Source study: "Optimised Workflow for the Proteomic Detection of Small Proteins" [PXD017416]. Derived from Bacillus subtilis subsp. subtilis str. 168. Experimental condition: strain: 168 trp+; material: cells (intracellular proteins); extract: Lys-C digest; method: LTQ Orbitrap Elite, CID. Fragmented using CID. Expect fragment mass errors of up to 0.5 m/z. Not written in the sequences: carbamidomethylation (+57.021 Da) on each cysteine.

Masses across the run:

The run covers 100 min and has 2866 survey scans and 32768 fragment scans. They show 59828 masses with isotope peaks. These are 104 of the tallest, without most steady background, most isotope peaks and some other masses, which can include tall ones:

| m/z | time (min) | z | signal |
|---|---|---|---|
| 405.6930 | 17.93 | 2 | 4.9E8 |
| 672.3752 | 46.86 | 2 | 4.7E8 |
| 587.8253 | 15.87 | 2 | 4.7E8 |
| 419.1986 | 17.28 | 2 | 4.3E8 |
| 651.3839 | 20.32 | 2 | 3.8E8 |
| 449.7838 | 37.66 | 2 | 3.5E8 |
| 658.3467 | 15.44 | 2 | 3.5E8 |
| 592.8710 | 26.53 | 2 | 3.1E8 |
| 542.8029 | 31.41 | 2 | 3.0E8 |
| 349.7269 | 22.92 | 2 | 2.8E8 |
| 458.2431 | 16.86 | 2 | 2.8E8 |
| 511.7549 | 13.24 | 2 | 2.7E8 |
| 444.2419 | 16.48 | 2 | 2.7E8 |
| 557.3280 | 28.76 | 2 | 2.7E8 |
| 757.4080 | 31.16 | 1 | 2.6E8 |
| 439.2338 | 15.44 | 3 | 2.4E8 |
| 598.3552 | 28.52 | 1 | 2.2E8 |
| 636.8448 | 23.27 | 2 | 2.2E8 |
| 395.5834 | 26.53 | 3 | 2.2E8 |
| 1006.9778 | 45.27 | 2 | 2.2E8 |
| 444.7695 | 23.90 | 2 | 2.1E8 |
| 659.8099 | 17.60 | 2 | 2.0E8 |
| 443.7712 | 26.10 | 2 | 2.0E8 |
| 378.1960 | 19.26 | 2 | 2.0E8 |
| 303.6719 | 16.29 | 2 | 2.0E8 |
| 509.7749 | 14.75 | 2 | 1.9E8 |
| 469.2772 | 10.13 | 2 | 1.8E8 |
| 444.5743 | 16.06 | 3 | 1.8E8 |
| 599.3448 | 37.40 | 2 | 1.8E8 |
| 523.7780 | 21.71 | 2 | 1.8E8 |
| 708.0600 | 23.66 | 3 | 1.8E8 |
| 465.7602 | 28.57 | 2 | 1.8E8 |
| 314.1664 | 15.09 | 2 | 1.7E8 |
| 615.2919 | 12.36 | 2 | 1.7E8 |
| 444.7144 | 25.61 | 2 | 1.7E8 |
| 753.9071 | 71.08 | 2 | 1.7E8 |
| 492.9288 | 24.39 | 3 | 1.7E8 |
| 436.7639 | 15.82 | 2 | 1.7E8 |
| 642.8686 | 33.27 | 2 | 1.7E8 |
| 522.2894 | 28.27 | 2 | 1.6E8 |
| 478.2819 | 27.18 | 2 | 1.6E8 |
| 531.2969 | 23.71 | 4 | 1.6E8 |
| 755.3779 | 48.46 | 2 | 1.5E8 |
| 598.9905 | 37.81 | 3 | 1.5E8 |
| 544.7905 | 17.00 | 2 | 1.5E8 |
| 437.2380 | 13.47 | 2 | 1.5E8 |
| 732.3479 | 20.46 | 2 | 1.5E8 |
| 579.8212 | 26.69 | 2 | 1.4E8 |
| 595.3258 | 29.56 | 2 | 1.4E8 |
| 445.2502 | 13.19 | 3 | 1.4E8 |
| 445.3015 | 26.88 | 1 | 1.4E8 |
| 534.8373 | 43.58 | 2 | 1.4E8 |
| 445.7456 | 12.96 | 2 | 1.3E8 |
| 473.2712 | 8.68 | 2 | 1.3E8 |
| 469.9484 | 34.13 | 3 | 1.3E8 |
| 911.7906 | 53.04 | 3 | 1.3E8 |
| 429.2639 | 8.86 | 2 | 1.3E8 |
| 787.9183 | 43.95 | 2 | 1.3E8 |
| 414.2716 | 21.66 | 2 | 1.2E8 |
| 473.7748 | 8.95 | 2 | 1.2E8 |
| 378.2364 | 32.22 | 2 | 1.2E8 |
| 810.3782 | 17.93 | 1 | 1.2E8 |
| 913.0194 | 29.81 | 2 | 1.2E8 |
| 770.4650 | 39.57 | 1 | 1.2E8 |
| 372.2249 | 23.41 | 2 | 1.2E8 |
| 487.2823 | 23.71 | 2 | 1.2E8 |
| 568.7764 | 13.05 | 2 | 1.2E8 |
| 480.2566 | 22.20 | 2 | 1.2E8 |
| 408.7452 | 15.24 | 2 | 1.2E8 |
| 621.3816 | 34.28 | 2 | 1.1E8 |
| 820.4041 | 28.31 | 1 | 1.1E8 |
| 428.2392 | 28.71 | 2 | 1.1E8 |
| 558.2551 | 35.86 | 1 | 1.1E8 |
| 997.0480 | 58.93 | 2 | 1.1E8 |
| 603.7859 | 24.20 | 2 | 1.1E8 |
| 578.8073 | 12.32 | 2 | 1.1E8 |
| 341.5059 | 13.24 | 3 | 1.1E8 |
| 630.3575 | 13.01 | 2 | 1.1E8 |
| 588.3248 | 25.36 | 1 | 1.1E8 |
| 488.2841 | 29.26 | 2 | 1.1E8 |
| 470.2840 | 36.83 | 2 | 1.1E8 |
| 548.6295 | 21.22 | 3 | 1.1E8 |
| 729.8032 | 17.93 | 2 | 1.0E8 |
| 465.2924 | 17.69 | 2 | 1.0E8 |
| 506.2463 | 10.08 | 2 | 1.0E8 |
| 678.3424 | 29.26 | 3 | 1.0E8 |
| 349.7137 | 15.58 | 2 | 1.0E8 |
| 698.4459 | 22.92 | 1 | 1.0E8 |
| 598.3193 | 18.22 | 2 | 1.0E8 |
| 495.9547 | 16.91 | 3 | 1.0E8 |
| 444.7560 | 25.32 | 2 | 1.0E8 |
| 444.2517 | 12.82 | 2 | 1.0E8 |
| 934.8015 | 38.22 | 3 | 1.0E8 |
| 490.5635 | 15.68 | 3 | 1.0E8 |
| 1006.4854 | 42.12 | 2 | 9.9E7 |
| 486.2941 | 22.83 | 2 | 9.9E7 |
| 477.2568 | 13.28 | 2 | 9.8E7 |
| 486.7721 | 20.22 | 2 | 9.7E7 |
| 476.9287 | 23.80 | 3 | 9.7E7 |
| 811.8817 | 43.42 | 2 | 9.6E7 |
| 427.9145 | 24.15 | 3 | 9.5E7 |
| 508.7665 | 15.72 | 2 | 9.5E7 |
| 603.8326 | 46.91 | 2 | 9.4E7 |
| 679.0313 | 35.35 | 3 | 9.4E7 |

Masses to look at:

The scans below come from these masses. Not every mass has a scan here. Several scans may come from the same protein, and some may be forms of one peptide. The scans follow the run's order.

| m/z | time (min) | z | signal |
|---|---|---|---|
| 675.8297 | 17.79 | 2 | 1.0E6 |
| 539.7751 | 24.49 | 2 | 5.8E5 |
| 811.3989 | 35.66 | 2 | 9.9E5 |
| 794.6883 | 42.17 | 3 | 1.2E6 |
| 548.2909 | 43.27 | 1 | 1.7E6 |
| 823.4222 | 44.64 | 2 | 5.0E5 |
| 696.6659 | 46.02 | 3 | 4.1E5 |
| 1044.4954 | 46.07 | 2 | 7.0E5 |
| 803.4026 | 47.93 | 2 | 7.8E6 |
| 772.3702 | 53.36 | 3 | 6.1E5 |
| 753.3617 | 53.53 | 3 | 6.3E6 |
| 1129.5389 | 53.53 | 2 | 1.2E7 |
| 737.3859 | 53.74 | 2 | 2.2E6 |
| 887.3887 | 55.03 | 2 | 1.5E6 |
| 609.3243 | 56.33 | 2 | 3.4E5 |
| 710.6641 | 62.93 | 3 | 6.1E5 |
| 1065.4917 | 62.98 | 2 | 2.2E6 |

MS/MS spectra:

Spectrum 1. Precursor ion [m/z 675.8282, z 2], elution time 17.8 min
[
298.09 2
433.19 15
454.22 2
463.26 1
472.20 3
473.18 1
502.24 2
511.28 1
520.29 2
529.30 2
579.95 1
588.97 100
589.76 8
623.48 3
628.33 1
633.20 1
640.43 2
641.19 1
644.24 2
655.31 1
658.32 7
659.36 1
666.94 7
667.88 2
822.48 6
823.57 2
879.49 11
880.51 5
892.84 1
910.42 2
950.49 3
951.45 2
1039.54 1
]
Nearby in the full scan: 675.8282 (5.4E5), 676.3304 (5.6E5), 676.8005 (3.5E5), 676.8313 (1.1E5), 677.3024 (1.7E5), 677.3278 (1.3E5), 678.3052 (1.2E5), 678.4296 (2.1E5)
Ion assignments: y5 (463.26), y8 +PYV (822.48), y9 +G (879.49), y10 +A (950.49), y12++ +PE (588.97), b5 (472.20), y13-H2O++ (623.48), p-H2O++ (666.94), y8 isotope (823.57), y9 isotope (880.51), y10 isotope (951.45)
Candidates, best first:
  SSPEAGPYVTAGSK: fairly confident
Source protein: Biotin carboxyl carrier protein of acetyl-CoA carboxylase (accB, P49786)

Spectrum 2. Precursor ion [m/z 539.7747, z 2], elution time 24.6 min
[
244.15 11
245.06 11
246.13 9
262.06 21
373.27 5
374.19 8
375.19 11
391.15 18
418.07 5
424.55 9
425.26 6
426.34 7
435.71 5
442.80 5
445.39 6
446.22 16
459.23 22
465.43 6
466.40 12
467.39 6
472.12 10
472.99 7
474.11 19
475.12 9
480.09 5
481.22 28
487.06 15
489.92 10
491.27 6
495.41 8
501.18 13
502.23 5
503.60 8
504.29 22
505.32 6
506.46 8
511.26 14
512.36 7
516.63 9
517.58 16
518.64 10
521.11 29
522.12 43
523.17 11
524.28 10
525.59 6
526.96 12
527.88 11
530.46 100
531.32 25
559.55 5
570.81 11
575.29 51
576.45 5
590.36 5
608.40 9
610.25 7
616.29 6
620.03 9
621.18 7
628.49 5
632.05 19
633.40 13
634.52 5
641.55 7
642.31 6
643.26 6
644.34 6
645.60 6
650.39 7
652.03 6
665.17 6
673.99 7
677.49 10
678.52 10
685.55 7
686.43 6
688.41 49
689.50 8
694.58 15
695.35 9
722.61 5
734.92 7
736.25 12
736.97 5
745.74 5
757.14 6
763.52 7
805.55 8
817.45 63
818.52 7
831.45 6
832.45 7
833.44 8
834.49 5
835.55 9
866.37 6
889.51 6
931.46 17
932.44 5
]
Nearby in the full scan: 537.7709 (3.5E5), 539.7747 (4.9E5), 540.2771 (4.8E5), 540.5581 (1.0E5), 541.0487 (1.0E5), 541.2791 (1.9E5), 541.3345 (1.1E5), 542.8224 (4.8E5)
Ion assignments: y2 +VK (246.13), y3 +E (375.19), y4 +A (446.22), y5 +E (575.29), y6 +I (688.41), y7 +E (817.45), y8 +N (931.46), y8++ (466.40), b2 +FN (262.06), b3 +E (391.15), b4 +I (504.29), b5 +E (633.40), b7 +AE (833.44), b8 +V (932.44), b2-H2O (244.15), b3-NH3 (374.19), b5-NH3 (616.29), p-H2O++ (530.46), b4 isotope (505.32), y5 isotope (576.45), b5 isotope (634.52), y6 isotope (689.50), y7 isotope (818.52), b7 isotope (834.49)
Candidates, best first:
  FNEIEAEVK: confident
Source protein: Biotin carboxyl carrier protein of acetyl-CoA carboxylase (accB, P49786)

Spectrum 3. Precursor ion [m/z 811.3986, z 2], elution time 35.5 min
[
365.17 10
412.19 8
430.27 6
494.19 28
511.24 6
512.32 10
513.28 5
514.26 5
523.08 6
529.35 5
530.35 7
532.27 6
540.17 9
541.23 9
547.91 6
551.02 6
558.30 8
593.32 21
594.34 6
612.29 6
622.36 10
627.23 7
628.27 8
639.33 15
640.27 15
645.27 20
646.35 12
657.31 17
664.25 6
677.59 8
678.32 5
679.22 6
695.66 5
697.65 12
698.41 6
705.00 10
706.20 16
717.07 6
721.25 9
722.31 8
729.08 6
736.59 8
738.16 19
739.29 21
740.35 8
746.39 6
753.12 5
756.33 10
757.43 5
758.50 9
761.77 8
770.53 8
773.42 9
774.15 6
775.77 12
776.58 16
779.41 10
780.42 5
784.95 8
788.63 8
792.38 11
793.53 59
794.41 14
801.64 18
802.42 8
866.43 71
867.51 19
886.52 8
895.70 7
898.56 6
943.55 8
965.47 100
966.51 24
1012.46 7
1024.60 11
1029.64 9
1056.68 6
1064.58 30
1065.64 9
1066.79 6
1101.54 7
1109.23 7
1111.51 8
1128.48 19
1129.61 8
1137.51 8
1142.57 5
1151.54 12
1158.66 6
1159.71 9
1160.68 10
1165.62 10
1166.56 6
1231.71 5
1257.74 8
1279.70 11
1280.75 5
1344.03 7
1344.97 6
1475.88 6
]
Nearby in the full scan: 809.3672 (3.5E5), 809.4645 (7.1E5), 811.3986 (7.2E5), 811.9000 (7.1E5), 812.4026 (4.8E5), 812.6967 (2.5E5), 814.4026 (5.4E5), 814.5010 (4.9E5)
Ion assignments: y3 +AM(ox)K (365.17), y4 +E (494.19), y5 +V (593.32), y7 +CI (866.43), y8 +V (965.47), y9 +V (1064.58), y10 +T (1165.62), y11 +N (1279.70), y12++ +E (705.00), y13++ +N (761.77), b5 (558.30), b6 +V (657.31), b7 +V (756.33), b9 +CI (1029.64), b10 +V (1128.48), b11 +E (1257.74), b5-H2O (540.17), b5-NH3 (541.23), b6-H2O (639.33), b7-NH3 (739.29), b9-NH3 (1012.46), b10-NH3 (1111.51), y5 isotope (594.34), b7-NH3 isotope (740.35), b7 isotope (757.43), y7 isotope (867.51), y8 isotope (966.51), y9 isotope (1065.64), b10 isotope (1129.61), y10 isotope (1166.56), y11 isotope (1280.75)
Candidates, best first:
  VNENTVVCIVEAM(ox)K: confident
Source protein: Biotin carboxyl carrier protein of acetyl-CoA carboxylase (accB, P49786)

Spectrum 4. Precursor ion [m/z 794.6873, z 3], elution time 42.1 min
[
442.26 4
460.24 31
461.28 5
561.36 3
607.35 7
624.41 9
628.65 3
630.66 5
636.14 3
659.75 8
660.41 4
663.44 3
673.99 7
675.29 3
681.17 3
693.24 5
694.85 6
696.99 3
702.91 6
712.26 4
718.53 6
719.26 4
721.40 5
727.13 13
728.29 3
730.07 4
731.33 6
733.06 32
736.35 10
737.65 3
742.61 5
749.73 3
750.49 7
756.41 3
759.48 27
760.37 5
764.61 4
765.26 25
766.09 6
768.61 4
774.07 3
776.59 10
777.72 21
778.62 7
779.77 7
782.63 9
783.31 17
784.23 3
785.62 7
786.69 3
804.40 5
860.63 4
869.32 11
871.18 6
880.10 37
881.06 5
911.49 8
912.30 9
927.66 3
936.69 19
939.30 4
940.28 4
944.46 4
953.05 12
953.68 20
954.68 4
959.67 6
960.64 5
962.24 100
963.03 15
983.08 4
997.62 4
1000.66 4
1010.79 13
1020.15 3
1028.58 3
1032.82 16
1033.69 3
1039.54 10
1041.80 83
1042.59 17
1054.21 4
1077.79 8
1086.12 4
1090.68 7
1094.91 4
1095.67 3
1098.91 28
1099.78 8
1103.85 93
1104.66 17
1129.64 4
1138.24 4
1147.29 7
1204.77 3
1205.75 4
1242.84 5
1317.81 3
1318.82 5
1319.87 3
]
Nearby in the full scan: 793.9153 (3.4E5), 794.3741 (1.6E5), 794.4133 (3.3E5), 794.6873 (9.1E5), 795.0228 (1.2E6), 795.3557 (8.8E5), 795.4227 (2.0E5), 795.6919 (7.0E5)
Ion assignments: y5 (460.24), y6 +T (561.36), y15++ (880.10), y16++ +I (936.69), y18++ +PL (1041.80), y19++ +N (1098.91), y19+++ (733.06), b6 (624.41), b15++ (911.49), b16++ +T (962.24), b17++ +P (1010.79), b19++ +GE (1103.85), b19+++ (736.35), b20+++ +S (765.26), b16-H2O++ (953.05), y5 isotope (461.28)
Candidates, best first:
  GENPLIWHPDMDREMTPGESA: confident
Source protein: Uncharacterized N-acetyltransferase YlbP (ylbP, O34468)

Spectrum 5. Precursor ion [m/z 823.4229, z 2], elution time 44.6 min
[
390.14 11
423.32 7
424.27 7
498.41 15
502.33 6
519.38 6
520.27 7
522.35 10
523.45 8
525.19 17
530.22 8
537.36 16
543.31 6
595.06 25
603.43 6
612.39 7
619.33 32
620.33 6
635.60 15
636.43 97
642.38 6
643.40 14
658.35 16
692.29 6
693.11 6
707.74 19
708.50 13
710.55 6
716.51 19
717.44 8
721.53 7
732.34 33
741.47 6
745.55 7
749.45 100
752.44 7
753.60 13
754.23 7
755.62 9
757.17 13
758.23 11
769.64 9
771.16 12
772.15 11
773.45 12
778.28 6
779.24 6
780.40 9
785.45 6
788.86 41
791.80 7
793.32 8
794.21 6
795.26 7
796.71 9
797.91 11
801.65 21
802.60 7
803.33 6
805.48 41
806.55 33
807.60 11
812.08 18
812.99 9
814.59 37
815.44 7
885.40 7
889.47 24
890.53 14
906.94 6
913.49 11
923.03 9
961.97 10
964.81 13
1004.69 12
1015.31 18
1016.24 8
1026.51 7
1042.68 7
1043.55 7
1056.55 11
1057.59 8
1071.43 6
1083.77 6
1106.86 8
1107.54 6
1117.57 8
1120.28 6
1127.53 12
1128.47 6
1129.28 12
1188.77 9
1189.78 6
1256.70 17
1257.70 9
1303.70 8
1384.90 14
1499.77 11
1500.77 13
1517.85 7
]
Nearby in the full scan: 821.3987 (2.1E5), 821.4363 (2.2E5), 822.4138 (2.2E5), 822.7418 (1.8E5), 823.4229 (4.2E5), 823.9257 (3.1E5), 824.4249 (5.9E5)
Ion assignments: y4 (390.14), y5 +E (519.38), y8 +RLT (889.47), y9 +D (1004.69), y10 +I (1117.57), y11 +A (1188.77), y11++ (595.06), y12 +D (1303.70), b6 (642.38), b8 +DR (913.49), b9 +L (1026.51), b10 +T (1127.53), b11 +E (1256.70), b13 +GA (1384.90), b14 +D (1499.77), y5-NH3 (502.33), y6-NH3 (603.43), y13++ or y7-NH3 (716.51), p-H2O++ (814.59), y8 isotope (890.53), b10 isotope (1128.47), y11 isotope (1189.78), b11 isotope (1257.70)
Candidates, best first:
  TIQDAIDRLTEGADK: confident
Source protein: Uncharacterized protein YhgE (yhgE, P32399)

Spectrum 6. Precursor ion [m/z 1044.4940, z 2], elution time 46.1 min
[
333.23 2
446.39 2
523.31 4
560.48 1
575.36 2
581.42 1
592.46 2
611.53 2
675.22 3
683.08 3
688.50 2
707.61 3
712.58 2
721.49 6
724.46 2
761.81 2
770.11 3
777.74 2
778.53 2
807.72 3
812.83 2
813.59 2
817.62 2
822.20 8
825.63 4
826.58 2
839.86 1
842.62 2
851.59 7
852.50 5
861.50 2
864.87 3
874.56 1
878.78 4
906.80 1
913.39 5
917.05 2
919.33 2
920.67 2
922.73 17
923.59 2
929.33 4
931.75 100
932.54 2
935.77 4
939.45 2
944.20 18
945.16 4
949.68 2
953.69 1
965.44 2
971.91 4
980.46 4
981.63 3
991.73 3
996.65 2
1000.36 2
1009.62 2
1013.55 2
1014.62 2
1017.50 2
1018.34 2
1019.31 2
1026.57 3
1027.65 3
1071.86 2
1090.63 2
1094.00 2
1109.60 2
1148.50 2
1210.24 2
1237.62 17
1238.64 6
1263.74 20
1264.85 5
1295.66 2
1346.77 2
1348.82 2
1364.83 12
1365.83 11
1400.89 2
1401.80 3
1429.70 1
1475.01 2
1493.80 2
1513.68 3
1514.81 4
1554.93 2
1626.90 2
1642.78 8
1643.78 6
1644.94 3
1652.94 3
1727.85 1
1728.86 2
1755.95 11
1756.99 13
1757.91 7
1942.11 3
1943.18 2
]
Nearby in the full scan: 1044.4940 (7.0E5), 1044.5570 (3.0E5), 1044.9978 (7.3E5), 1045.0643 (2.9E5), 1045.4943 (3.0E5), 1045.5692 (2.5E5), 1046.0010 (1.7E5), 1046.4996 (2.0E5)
Ion assignments: y2 +WK (333.23), y3 +L (446.39), y5 +LE (688.50), y6 +Y (851.59), y10 (1364.83), y10++ (683.08), y12 +FD (1626.90), y14++ +PY (944.20), b6 (724.46), b10 (1237.62), b12 +YL (1513.68), b13 +E (1642.78), b14 +L (1755.95), b15 +W (1942.11), b5-NH3 (592.46), y6 isotope (852.50), b10 isotope (1238.64), y10 isotope (1365.83), b13 isotope (1643.78), b14 isotope (1756.99), b15 isotope (1943.18)
Candidates, best first:
  SNPYFDNRQDYLELWK: confident
Source protein: Uncharacterized N-acetyltransferase YlbP (ylbP, O34468)

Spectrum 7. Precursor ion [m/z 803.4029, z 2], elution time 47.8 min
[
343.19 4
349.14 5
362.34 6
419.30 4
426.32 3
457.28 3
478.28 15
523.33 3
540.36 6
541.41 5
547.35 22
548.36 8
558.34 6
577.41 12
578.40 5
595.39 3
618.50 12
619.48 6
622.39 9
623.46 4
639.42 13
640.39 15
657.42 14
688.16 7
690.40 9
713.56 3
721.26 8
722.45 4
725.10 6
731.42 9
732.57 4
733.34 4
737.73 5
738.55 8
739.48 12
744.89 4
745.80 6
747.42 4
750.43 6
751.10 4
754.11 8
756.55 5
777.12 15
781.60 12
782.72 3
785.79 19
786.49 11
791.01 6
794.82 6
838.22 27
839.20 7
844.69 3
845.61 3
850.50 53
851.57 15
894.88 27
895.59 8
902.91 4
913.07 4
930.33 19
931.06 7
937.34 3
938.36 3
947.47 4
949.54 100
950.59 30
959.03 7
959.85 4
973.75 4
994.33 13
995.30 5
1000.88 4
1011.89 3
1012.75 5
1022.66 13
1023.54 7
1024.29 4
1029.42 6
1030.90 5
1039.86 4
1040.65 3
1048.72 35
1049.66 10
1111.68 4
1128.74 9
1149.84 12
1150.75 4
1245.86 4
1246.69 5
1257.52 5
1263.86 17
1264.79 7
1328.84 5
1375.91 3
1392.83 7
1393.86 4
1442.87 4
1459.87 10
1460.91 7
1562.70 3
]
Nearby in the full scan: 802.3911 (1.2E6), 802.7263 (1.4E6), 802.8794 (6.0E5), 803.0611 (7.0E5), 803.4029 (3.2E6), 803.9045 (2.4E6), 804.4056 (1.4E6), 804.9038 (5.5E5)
Relative to scan 3, the neutral mass is about 15.99 Da lighter. The peaks in common include that scan's b5, b6, b7 and b10. Moved by the same mass: scan 3's y3 to 349.14, y4 to 478.28, y5 to 577.41, y7 to 850.50, y8 to 949.54.
Ion assignments: y3 +AMK (349.14), y4 +E (478.28), y5 +V (577.41), y6 +I (690.40), y7 +C (850.50), y8 +V (949.54), y9 +V (1048.72), y10 +T (1149.84), y11 +N (1263.86), y12 +E (1392.83), b3 +VNE (343.19), b4 +N (457.28), b5 +T (558.34), b6 +V (657.42), b7 +V (756.55), b10 +CIV (1128.74), b12 +EA (1328.84), b13 +M (1459.87), y11-H2O (1245.86), y11-NH3 (1246.69), b5-H2O (540.36), b6-H2O (639.42), b6-NH3 (640.39), b7-H2O (738.55), b7-NH3 (739.48), b10-NH3 (1111.68), b13-NH3 (1442.87), y5 isotope (578.40), y7 isotope (851.57), y8 isotope (950.59), y9 isotope (1049.66), y10 isotope (1150.75), y11 isotope (1264.79), y12 isotope (1393.86), b13 isotope (1460.91)
Candidates, best first:
  VNENTVVCIVEAMK: confident
Source protein: Biotin carboxyl carrier protein of acetyl-CoA carboxylase (accB, P49786)

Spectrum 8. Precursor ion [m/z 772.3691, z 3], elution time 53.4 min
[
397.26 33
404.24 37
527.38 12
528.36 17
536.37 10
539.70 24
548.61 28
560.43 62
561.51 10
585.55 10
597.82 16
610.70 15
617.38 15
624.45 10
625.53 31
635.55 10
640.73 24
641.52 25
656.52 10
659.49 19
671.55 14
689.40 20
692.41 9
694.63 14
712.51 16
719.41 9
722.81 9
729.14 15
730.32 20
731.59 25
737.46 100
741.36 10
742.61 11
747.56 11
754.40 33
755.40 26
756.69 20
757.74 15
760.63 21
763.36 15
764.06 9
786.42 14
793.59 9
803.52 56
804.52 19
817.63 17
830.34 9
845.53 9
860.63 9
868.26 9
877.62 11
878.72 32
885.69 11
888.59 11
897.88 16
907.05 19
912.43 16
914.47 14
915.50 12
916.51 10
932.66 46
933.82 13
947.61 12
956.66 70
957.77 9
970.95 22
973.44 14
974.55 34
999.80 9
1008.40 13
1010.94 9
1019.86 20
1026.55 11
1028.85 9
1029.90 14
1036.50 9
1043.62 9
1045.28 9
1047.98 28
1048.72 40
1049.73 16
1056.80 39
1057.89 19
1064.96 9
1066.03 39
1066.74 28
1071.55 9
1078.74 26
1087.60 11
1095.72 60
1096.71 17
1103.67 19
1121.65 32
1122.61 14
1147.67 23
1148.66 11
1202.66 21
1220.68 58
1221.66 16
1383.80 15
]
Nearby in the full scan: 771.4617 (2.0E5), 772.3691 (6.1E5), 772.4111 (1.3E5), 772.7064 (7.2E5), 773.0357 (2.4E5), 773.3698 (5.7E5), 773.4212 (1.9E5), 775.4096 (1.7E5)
Ion assignments: nothing assigned
Candidates, best first: unidentified

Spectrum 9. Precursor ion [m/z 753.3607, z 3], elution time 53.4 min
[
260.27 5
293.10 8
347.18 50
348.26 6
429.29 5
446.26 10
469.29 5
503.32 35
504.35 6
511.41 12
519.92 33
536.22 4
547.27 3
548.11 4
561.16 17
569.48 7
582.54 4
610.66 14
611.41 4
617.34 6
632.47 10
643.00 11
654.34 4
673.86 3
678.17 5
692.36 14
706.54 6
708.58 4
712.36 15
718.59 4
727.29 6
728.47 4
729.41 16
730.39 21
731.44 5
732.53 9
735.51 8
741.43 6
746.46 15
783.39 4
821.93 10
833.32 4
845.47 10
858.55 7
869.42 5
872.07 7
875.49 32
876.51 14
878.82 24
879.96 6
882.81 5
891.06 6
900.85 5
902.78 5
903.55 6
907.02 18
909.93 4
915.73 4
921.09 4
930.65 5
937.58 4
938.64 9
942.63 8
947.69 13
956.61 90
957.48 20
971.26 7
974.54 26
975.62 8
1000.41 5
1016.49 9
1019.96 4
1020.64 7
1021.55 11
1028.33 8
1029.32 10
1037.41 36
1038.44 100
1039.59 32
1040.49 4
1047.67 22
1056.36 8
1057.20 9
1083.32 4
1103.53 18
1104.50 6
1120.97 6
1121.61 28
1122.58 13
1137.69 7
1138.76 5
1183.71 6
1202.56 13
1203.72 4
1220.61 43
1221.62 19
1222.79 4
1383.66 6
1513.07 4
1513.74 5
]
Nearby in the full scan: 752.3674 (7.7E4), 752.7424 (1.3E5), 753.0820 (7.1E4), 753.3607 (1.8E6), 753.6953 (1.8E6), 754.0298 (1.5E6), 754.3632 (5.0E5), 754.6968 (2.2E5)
Ion assignments: y2 +LK (260.27), y3 +S (347.18), y4 +V (446.26), y5 +G (503.32), y6 +E (632.47), y7 +N (746.46), y8 +E (875.49), y9 +Y (1038.44), y9++ (519.92), y10 +V (1137.69), y10++ (569.48), y11++ +F (643.00), y15++ (872.07), y16++ +S (915.73), y18++ +DE (1037.41), b6 (617.34), b7 +I (730.39), b8 +D (845.47), b9 +E (974.54), b10 +F (1121.61), b11 +V (1220.61), b12 +Y (1383.66), b12++ (692.36), b15++ +ENE (878.82), b17++ +GV (956.61), y7-NH3 (729.41), y9-H2O (1020.64), y9-NH3 (1021.55), b7-H2O (712.36), b10-H2O (1103.53), b11-H2O (1202.56), b15-H2O++ (869.42), b17-H2O++ (947.69), b19-H2O++ (1047.67), y5 isotope (504.35), b7 isotope (731.44), y8 isotope (876.51), b9 isotope (975.62), y9 isotope (1039.59), b10-H2O isotope (1104.50), b10 isotope (1122.58), y10 isotope (1138.76), b11-H2O isotope (1203.72), b11 isotope (1221.62)
Candidates, best first:
  AIDESTIDEFVYENEGVSLK: confident
Source protein: Biotin carboxyl carrier protein of acetyl-CoA carboxylase (accB, P49786)

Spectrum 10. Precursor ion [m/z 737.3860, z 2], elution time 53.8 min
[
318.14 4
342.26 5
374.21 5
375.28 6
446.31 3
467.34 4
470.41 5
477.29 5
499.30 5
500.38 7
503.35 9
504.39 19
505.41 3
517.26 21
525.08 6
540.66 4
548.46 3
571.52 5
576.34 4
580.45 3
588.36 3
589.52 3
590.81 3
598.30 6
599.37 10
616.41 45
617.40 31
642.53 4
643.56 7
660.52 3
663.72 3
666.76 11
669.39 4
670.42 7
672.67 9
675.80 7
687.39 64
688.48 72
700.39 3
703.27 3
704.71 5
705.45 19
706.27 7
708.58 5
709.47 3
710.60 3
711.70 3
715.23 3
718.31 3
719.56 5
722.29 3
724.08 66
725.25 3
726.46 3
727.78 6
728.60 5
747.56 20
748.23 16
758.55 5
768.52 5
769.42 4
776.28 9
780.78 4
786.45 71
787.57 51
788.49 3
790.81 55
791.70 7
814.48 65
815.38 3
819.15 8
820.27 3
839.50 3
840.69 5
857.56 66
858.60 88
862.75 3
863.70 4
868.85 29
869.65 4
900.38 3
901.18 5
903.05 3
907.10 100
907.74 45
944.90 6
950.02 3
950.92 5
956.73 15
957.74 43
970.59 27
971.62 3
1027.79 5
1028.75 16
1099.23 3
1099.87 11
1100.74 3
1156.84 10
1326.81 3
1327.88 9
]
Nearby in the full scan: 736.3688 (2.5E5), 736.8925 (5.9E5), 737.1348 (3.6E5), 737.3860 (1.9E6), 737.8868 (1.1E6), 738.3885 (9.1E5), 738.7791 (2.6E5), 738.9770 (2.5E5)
Ion assignments: y5 (616.41), y7 +GL (786.45), y8 +A (857.56), y9 +L (970.59), y12 +NEL (1326.81), b4 (504.39), b6 +LA (688.48), b8 +GL (858.60), b12 (1327.88), y4-H2O (470.41), b6-H2O (670.42), b5-H2O or y5-NH3 (599.37), b4 isotope (505.41), y9 isotope (971.62)
Candidates, best first:
  M(ox)NELLAGLQNVQK: fairly confident
Source protein: Uncharacterized protein YhgE (yhgE, P32399)

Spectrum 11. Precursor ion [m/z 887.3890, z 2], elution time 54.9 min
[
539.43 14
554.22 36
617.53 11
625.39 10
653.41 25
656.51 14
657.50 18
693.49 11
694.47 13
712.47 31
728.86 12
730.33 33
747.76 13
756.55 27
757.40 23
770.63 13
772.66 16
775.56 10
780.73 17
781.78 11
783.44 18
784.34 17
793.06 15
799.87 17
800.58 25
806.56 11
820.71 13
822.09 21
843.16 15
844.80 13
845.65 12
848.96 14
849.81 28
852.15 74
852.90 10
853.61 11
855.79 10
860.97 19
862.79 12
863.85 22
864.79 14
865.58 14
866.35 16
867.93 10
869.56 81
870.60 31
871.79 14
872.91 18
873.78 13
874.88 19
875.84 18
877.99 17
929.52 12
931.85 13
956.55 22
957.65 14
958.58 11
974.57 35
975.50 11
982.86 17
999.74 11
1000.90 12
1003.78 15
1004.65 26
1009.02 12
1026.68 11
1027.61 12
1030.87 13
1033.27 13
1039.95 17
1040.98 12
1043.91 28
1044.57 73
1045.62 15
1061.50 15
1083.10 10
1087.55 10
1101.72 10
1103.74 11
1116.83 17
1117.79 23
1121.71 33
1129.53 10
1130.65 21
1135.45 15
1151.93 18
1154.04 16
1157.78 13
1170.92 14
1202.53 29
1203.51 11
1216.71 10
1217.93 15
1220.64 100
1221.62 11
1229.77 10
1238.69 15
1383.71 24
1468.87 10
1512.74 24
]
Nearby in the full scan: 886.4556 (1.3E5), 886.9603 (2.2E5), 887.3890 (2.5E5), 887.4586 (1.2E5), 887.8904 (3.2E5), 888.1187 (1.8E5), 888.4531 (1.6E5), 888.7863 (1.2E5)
Compared with scan 9, this peptide measures about 484.30 Da lighter. The peaks in common include that scan's b6, b7, b9, b10, b11 and b12. Shifted by that mass: scan 9's y9 to 554.22 (y4 here), y10 to 653.41 (y5 here).
Ion assignments: y4 (554.22), y5 +V (653.41), y6 +F (800.58), y7 +E (929.52), y8 +D (1044.57), y9 +I (1157.78), b6 (617.53), b7 +I (730.33), b9 +DE (974.57), b10 +F (1121.71), b11 +V (1220.64), b12 +Y (1383.71), b13 +E (1512.74), b7-H2O (712.47), b9-H2O (956.55), b9-H2O isotope (957.65), b9 isotope (975.50), y8 isotope (1045.62), b11 isotope (1221.62)
Candidates, best first:
  AIDESTIDEFVYENE: confident
Source protein: Biotin carboxyl carrier protein of acetyl-CoA carboxylase (accB, P49786)

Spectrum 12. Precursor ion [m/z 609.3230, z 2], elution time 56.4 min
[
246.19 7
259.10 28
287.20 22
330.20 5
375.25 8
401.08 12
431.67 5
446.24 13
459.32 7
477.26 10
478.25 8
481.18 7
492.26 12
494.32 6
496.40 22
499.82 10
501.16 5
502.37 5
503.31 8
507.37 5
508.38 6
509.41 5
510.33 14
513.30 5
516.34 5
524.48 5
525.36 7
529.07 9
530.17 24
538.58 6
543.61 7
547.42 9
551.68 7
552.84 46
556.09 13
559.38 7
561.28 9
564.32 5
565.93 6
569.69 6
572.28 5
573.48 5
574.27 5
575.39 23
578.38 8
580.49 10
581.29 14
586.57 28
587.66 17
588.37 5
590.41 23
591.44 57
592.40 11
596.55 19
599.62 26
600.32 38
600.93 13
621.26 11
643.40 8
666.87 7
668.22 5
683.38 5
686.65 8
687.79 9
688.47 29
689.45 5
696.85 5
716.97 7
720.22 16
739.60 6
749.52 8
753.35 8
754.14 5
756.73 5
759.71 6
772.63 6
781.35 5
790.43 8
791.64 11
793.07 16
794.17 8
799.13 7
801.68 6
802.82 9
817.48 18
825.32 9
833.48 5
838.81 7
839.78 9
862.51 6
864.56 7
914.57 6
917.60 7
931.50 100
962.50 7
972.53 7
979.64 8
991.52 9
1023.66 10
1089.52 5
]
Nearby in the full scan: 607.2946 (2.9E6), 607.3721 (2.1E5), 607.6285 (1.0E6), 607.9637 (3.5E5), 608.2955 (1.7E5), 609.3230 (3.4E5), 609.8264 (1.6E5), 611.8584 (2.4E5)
Compared with scan 2, this peptide measures about 139.10 Da heavier. The peaks in common include scan 2's y2, y3, y4, y5, y6, y7 and y8. Moved by the same mass: that scan's b2 to 401.08 (b3 here), b3 to 530.17 (b4 here), b4 to 643.40 (b5 here), b7 to 972.53 (b8 here).
Ion assignments: y2 +VK (246.19), y3 +E (375.25), y4 +A (446.24), y5 +E (575.39), y6 +I (688.47), y7 +E (817.48), y8 +N (931.50), b2 +(+26)-LF (287.20), b3 +N (401.08), b4 +E (530.17), b5 +I (643.40), b8 +EAE (972.53), b4-NH3 (513.30), b7-H2O (825.32), a2 (259.10), a4 (502.37), p-H2O++ (600.32), y6 isotope (689.45)
Candidates, best first:
  (+26)-LFNEIEAEVK: tentative
Source protein: Biotin carboxyl carrier protein of acetyl-CoA carboxylase (accB, P49786), if the peptide is right

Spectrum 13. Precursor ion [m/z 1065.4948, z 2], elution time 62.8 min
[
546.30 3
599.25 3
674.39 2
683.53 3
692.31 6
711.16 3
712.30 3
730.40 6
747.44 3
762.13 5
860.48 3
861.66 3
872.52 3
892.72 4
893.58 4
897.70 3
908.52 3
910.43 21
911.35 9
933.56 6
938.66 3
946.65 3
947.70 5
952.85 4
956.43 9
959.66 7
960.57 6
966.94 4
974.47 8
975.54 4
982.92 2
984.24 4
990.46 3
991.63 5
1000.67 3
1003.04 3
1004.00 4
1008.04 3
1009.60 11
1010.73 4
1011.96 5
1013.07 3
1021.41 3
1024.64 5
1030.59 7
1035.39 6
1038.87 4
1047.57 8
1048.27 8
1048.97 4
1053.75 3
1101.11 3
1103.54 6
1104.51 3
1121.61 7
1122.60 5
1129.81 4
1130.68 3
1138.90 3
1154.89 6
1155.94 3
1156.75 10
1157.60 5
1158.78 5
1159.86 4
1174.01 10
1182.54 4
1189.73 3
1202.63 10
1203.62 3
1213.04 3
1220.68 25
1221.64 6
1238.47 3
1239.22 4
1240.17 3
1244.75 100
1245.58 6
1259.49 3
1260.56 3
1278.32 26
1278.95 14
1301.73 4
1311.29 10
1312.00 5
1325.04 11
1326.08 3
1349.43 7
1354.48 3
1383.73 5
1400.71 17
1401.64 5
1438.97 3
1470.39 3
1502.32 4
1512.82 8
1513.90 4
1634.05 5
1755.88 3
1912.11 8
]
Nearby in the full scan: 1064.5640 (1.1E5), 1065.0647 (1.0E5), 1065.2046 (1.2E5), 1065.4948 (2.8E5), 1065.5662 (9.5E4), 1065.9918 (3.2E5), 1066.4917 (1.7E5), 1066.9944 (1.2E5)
Against scan 9, this peptide measures about 128.09 Da lighter. Shared peaks include that scan's b9, b10 and b11. Moved by the same mass: scan 9's y8 to 747.44 (y7 here), y9 to 910.43 (y8 here), y10 to 1009.60 (y9 here).
Ion assignments: y7 (747.44), y8 +Y (910.43), y9 +V (1009.60), y10 +F (1156.75), y12 +DE (1400.71), b9 (974.47), b10 +F (1121.61), b11 +V (1220.68), b13 +YE (1512.82), b15 +NE (1755.88), b17 +GV (1912.11), y8-NH3 (893.58), y9-H2O (991.63), b9-H2O (956.43), b10-H2O (1103.54), b11-H2O (1202.63), y8 isotope (911.35), b9 isotope (975.54), y9 isotope (1010.73), b10-H2O isotope (1104.51), b10 isotope (1122.60), y10 isotope (1157.60), b11-H2O isotope (1203.62), b11 isotope (1221.64), y12 isotope (1401.64)
Candidates, best first:
  AIDESTIDEFVYENEGVSL: confident
Source protein: Biotin carboxyl carrier protein of acetyl-CoA carboxylase (accB, P49786)

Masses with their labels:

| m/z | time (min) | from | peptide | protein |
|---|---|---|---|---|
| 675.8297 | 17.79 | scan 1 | SSPEAGPYVTAGSK | accB |
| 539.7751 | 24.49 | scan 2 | FNEIEAEVK | accB |
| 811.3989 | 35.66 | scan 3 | VNENTVVCIVEAM(ox)K | accB |
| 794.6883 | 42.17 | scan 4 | GENPLIWHPDMDREMTPGESA | ylbP |
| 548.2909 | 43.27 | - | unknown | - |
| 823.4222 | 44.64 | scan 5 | TIQDAIDRLTEGADK | yhgE |
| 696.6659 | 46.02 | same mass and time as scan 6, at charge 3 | SNPYFDNRQDYLELWK | ylbP |
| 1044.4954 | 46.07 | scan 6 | SNPYFDNRQDYLELWK | ylbP |
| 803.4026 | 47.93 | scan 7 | VNENTVVCIVEAMK | accB |
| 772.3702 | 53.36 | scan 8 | unknown | - |
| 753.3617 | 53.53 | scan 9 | AIDESTIDEFVYENEGVSLK | accB |
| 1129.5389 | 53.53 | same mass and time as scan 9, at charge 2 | AIDESTIDEFVYENEGVSLK | accB |
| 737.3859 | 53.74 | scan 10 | M(ox)NELLAGLQNVQK | yhgE |
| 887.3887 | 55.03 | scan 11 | AIDESTIDEFVYENE | accB |
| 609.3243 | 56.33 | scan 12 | (+26)-LFNEIEAEVK (uncertain) | accB, if the peptide is right |
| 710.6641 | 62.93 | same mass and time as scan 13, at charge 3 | AIDESTIDEFVYENEGVSL | accB |
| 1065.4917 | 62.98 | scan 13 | AIDESTIDEFVYENEGVSL | accB |

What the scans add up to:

- Scans 1, 2, 3, 7, 9, 11 and 13: 6 peptides of Biotin carboxyl carrier protein of acetyl-CoA carboxylase (accB, P49786). These scans cover residues 13-32, 96-123 and 125-133 of its 159 residues. Scan 12 may belong here too.
- Scans 4 and 6: 2 peptides of Uncharacterized N-acetyltransferase YlbP (ylbP, O34468). These scans cover residues 69-84 and 140-160 of its 160 residues.
- Scans 5 and 10: 2 peptides of Uncharacterized protein YhgE (yhgE, P32399). These scans cover residues 271-283 and 439-453 of its 775 residues.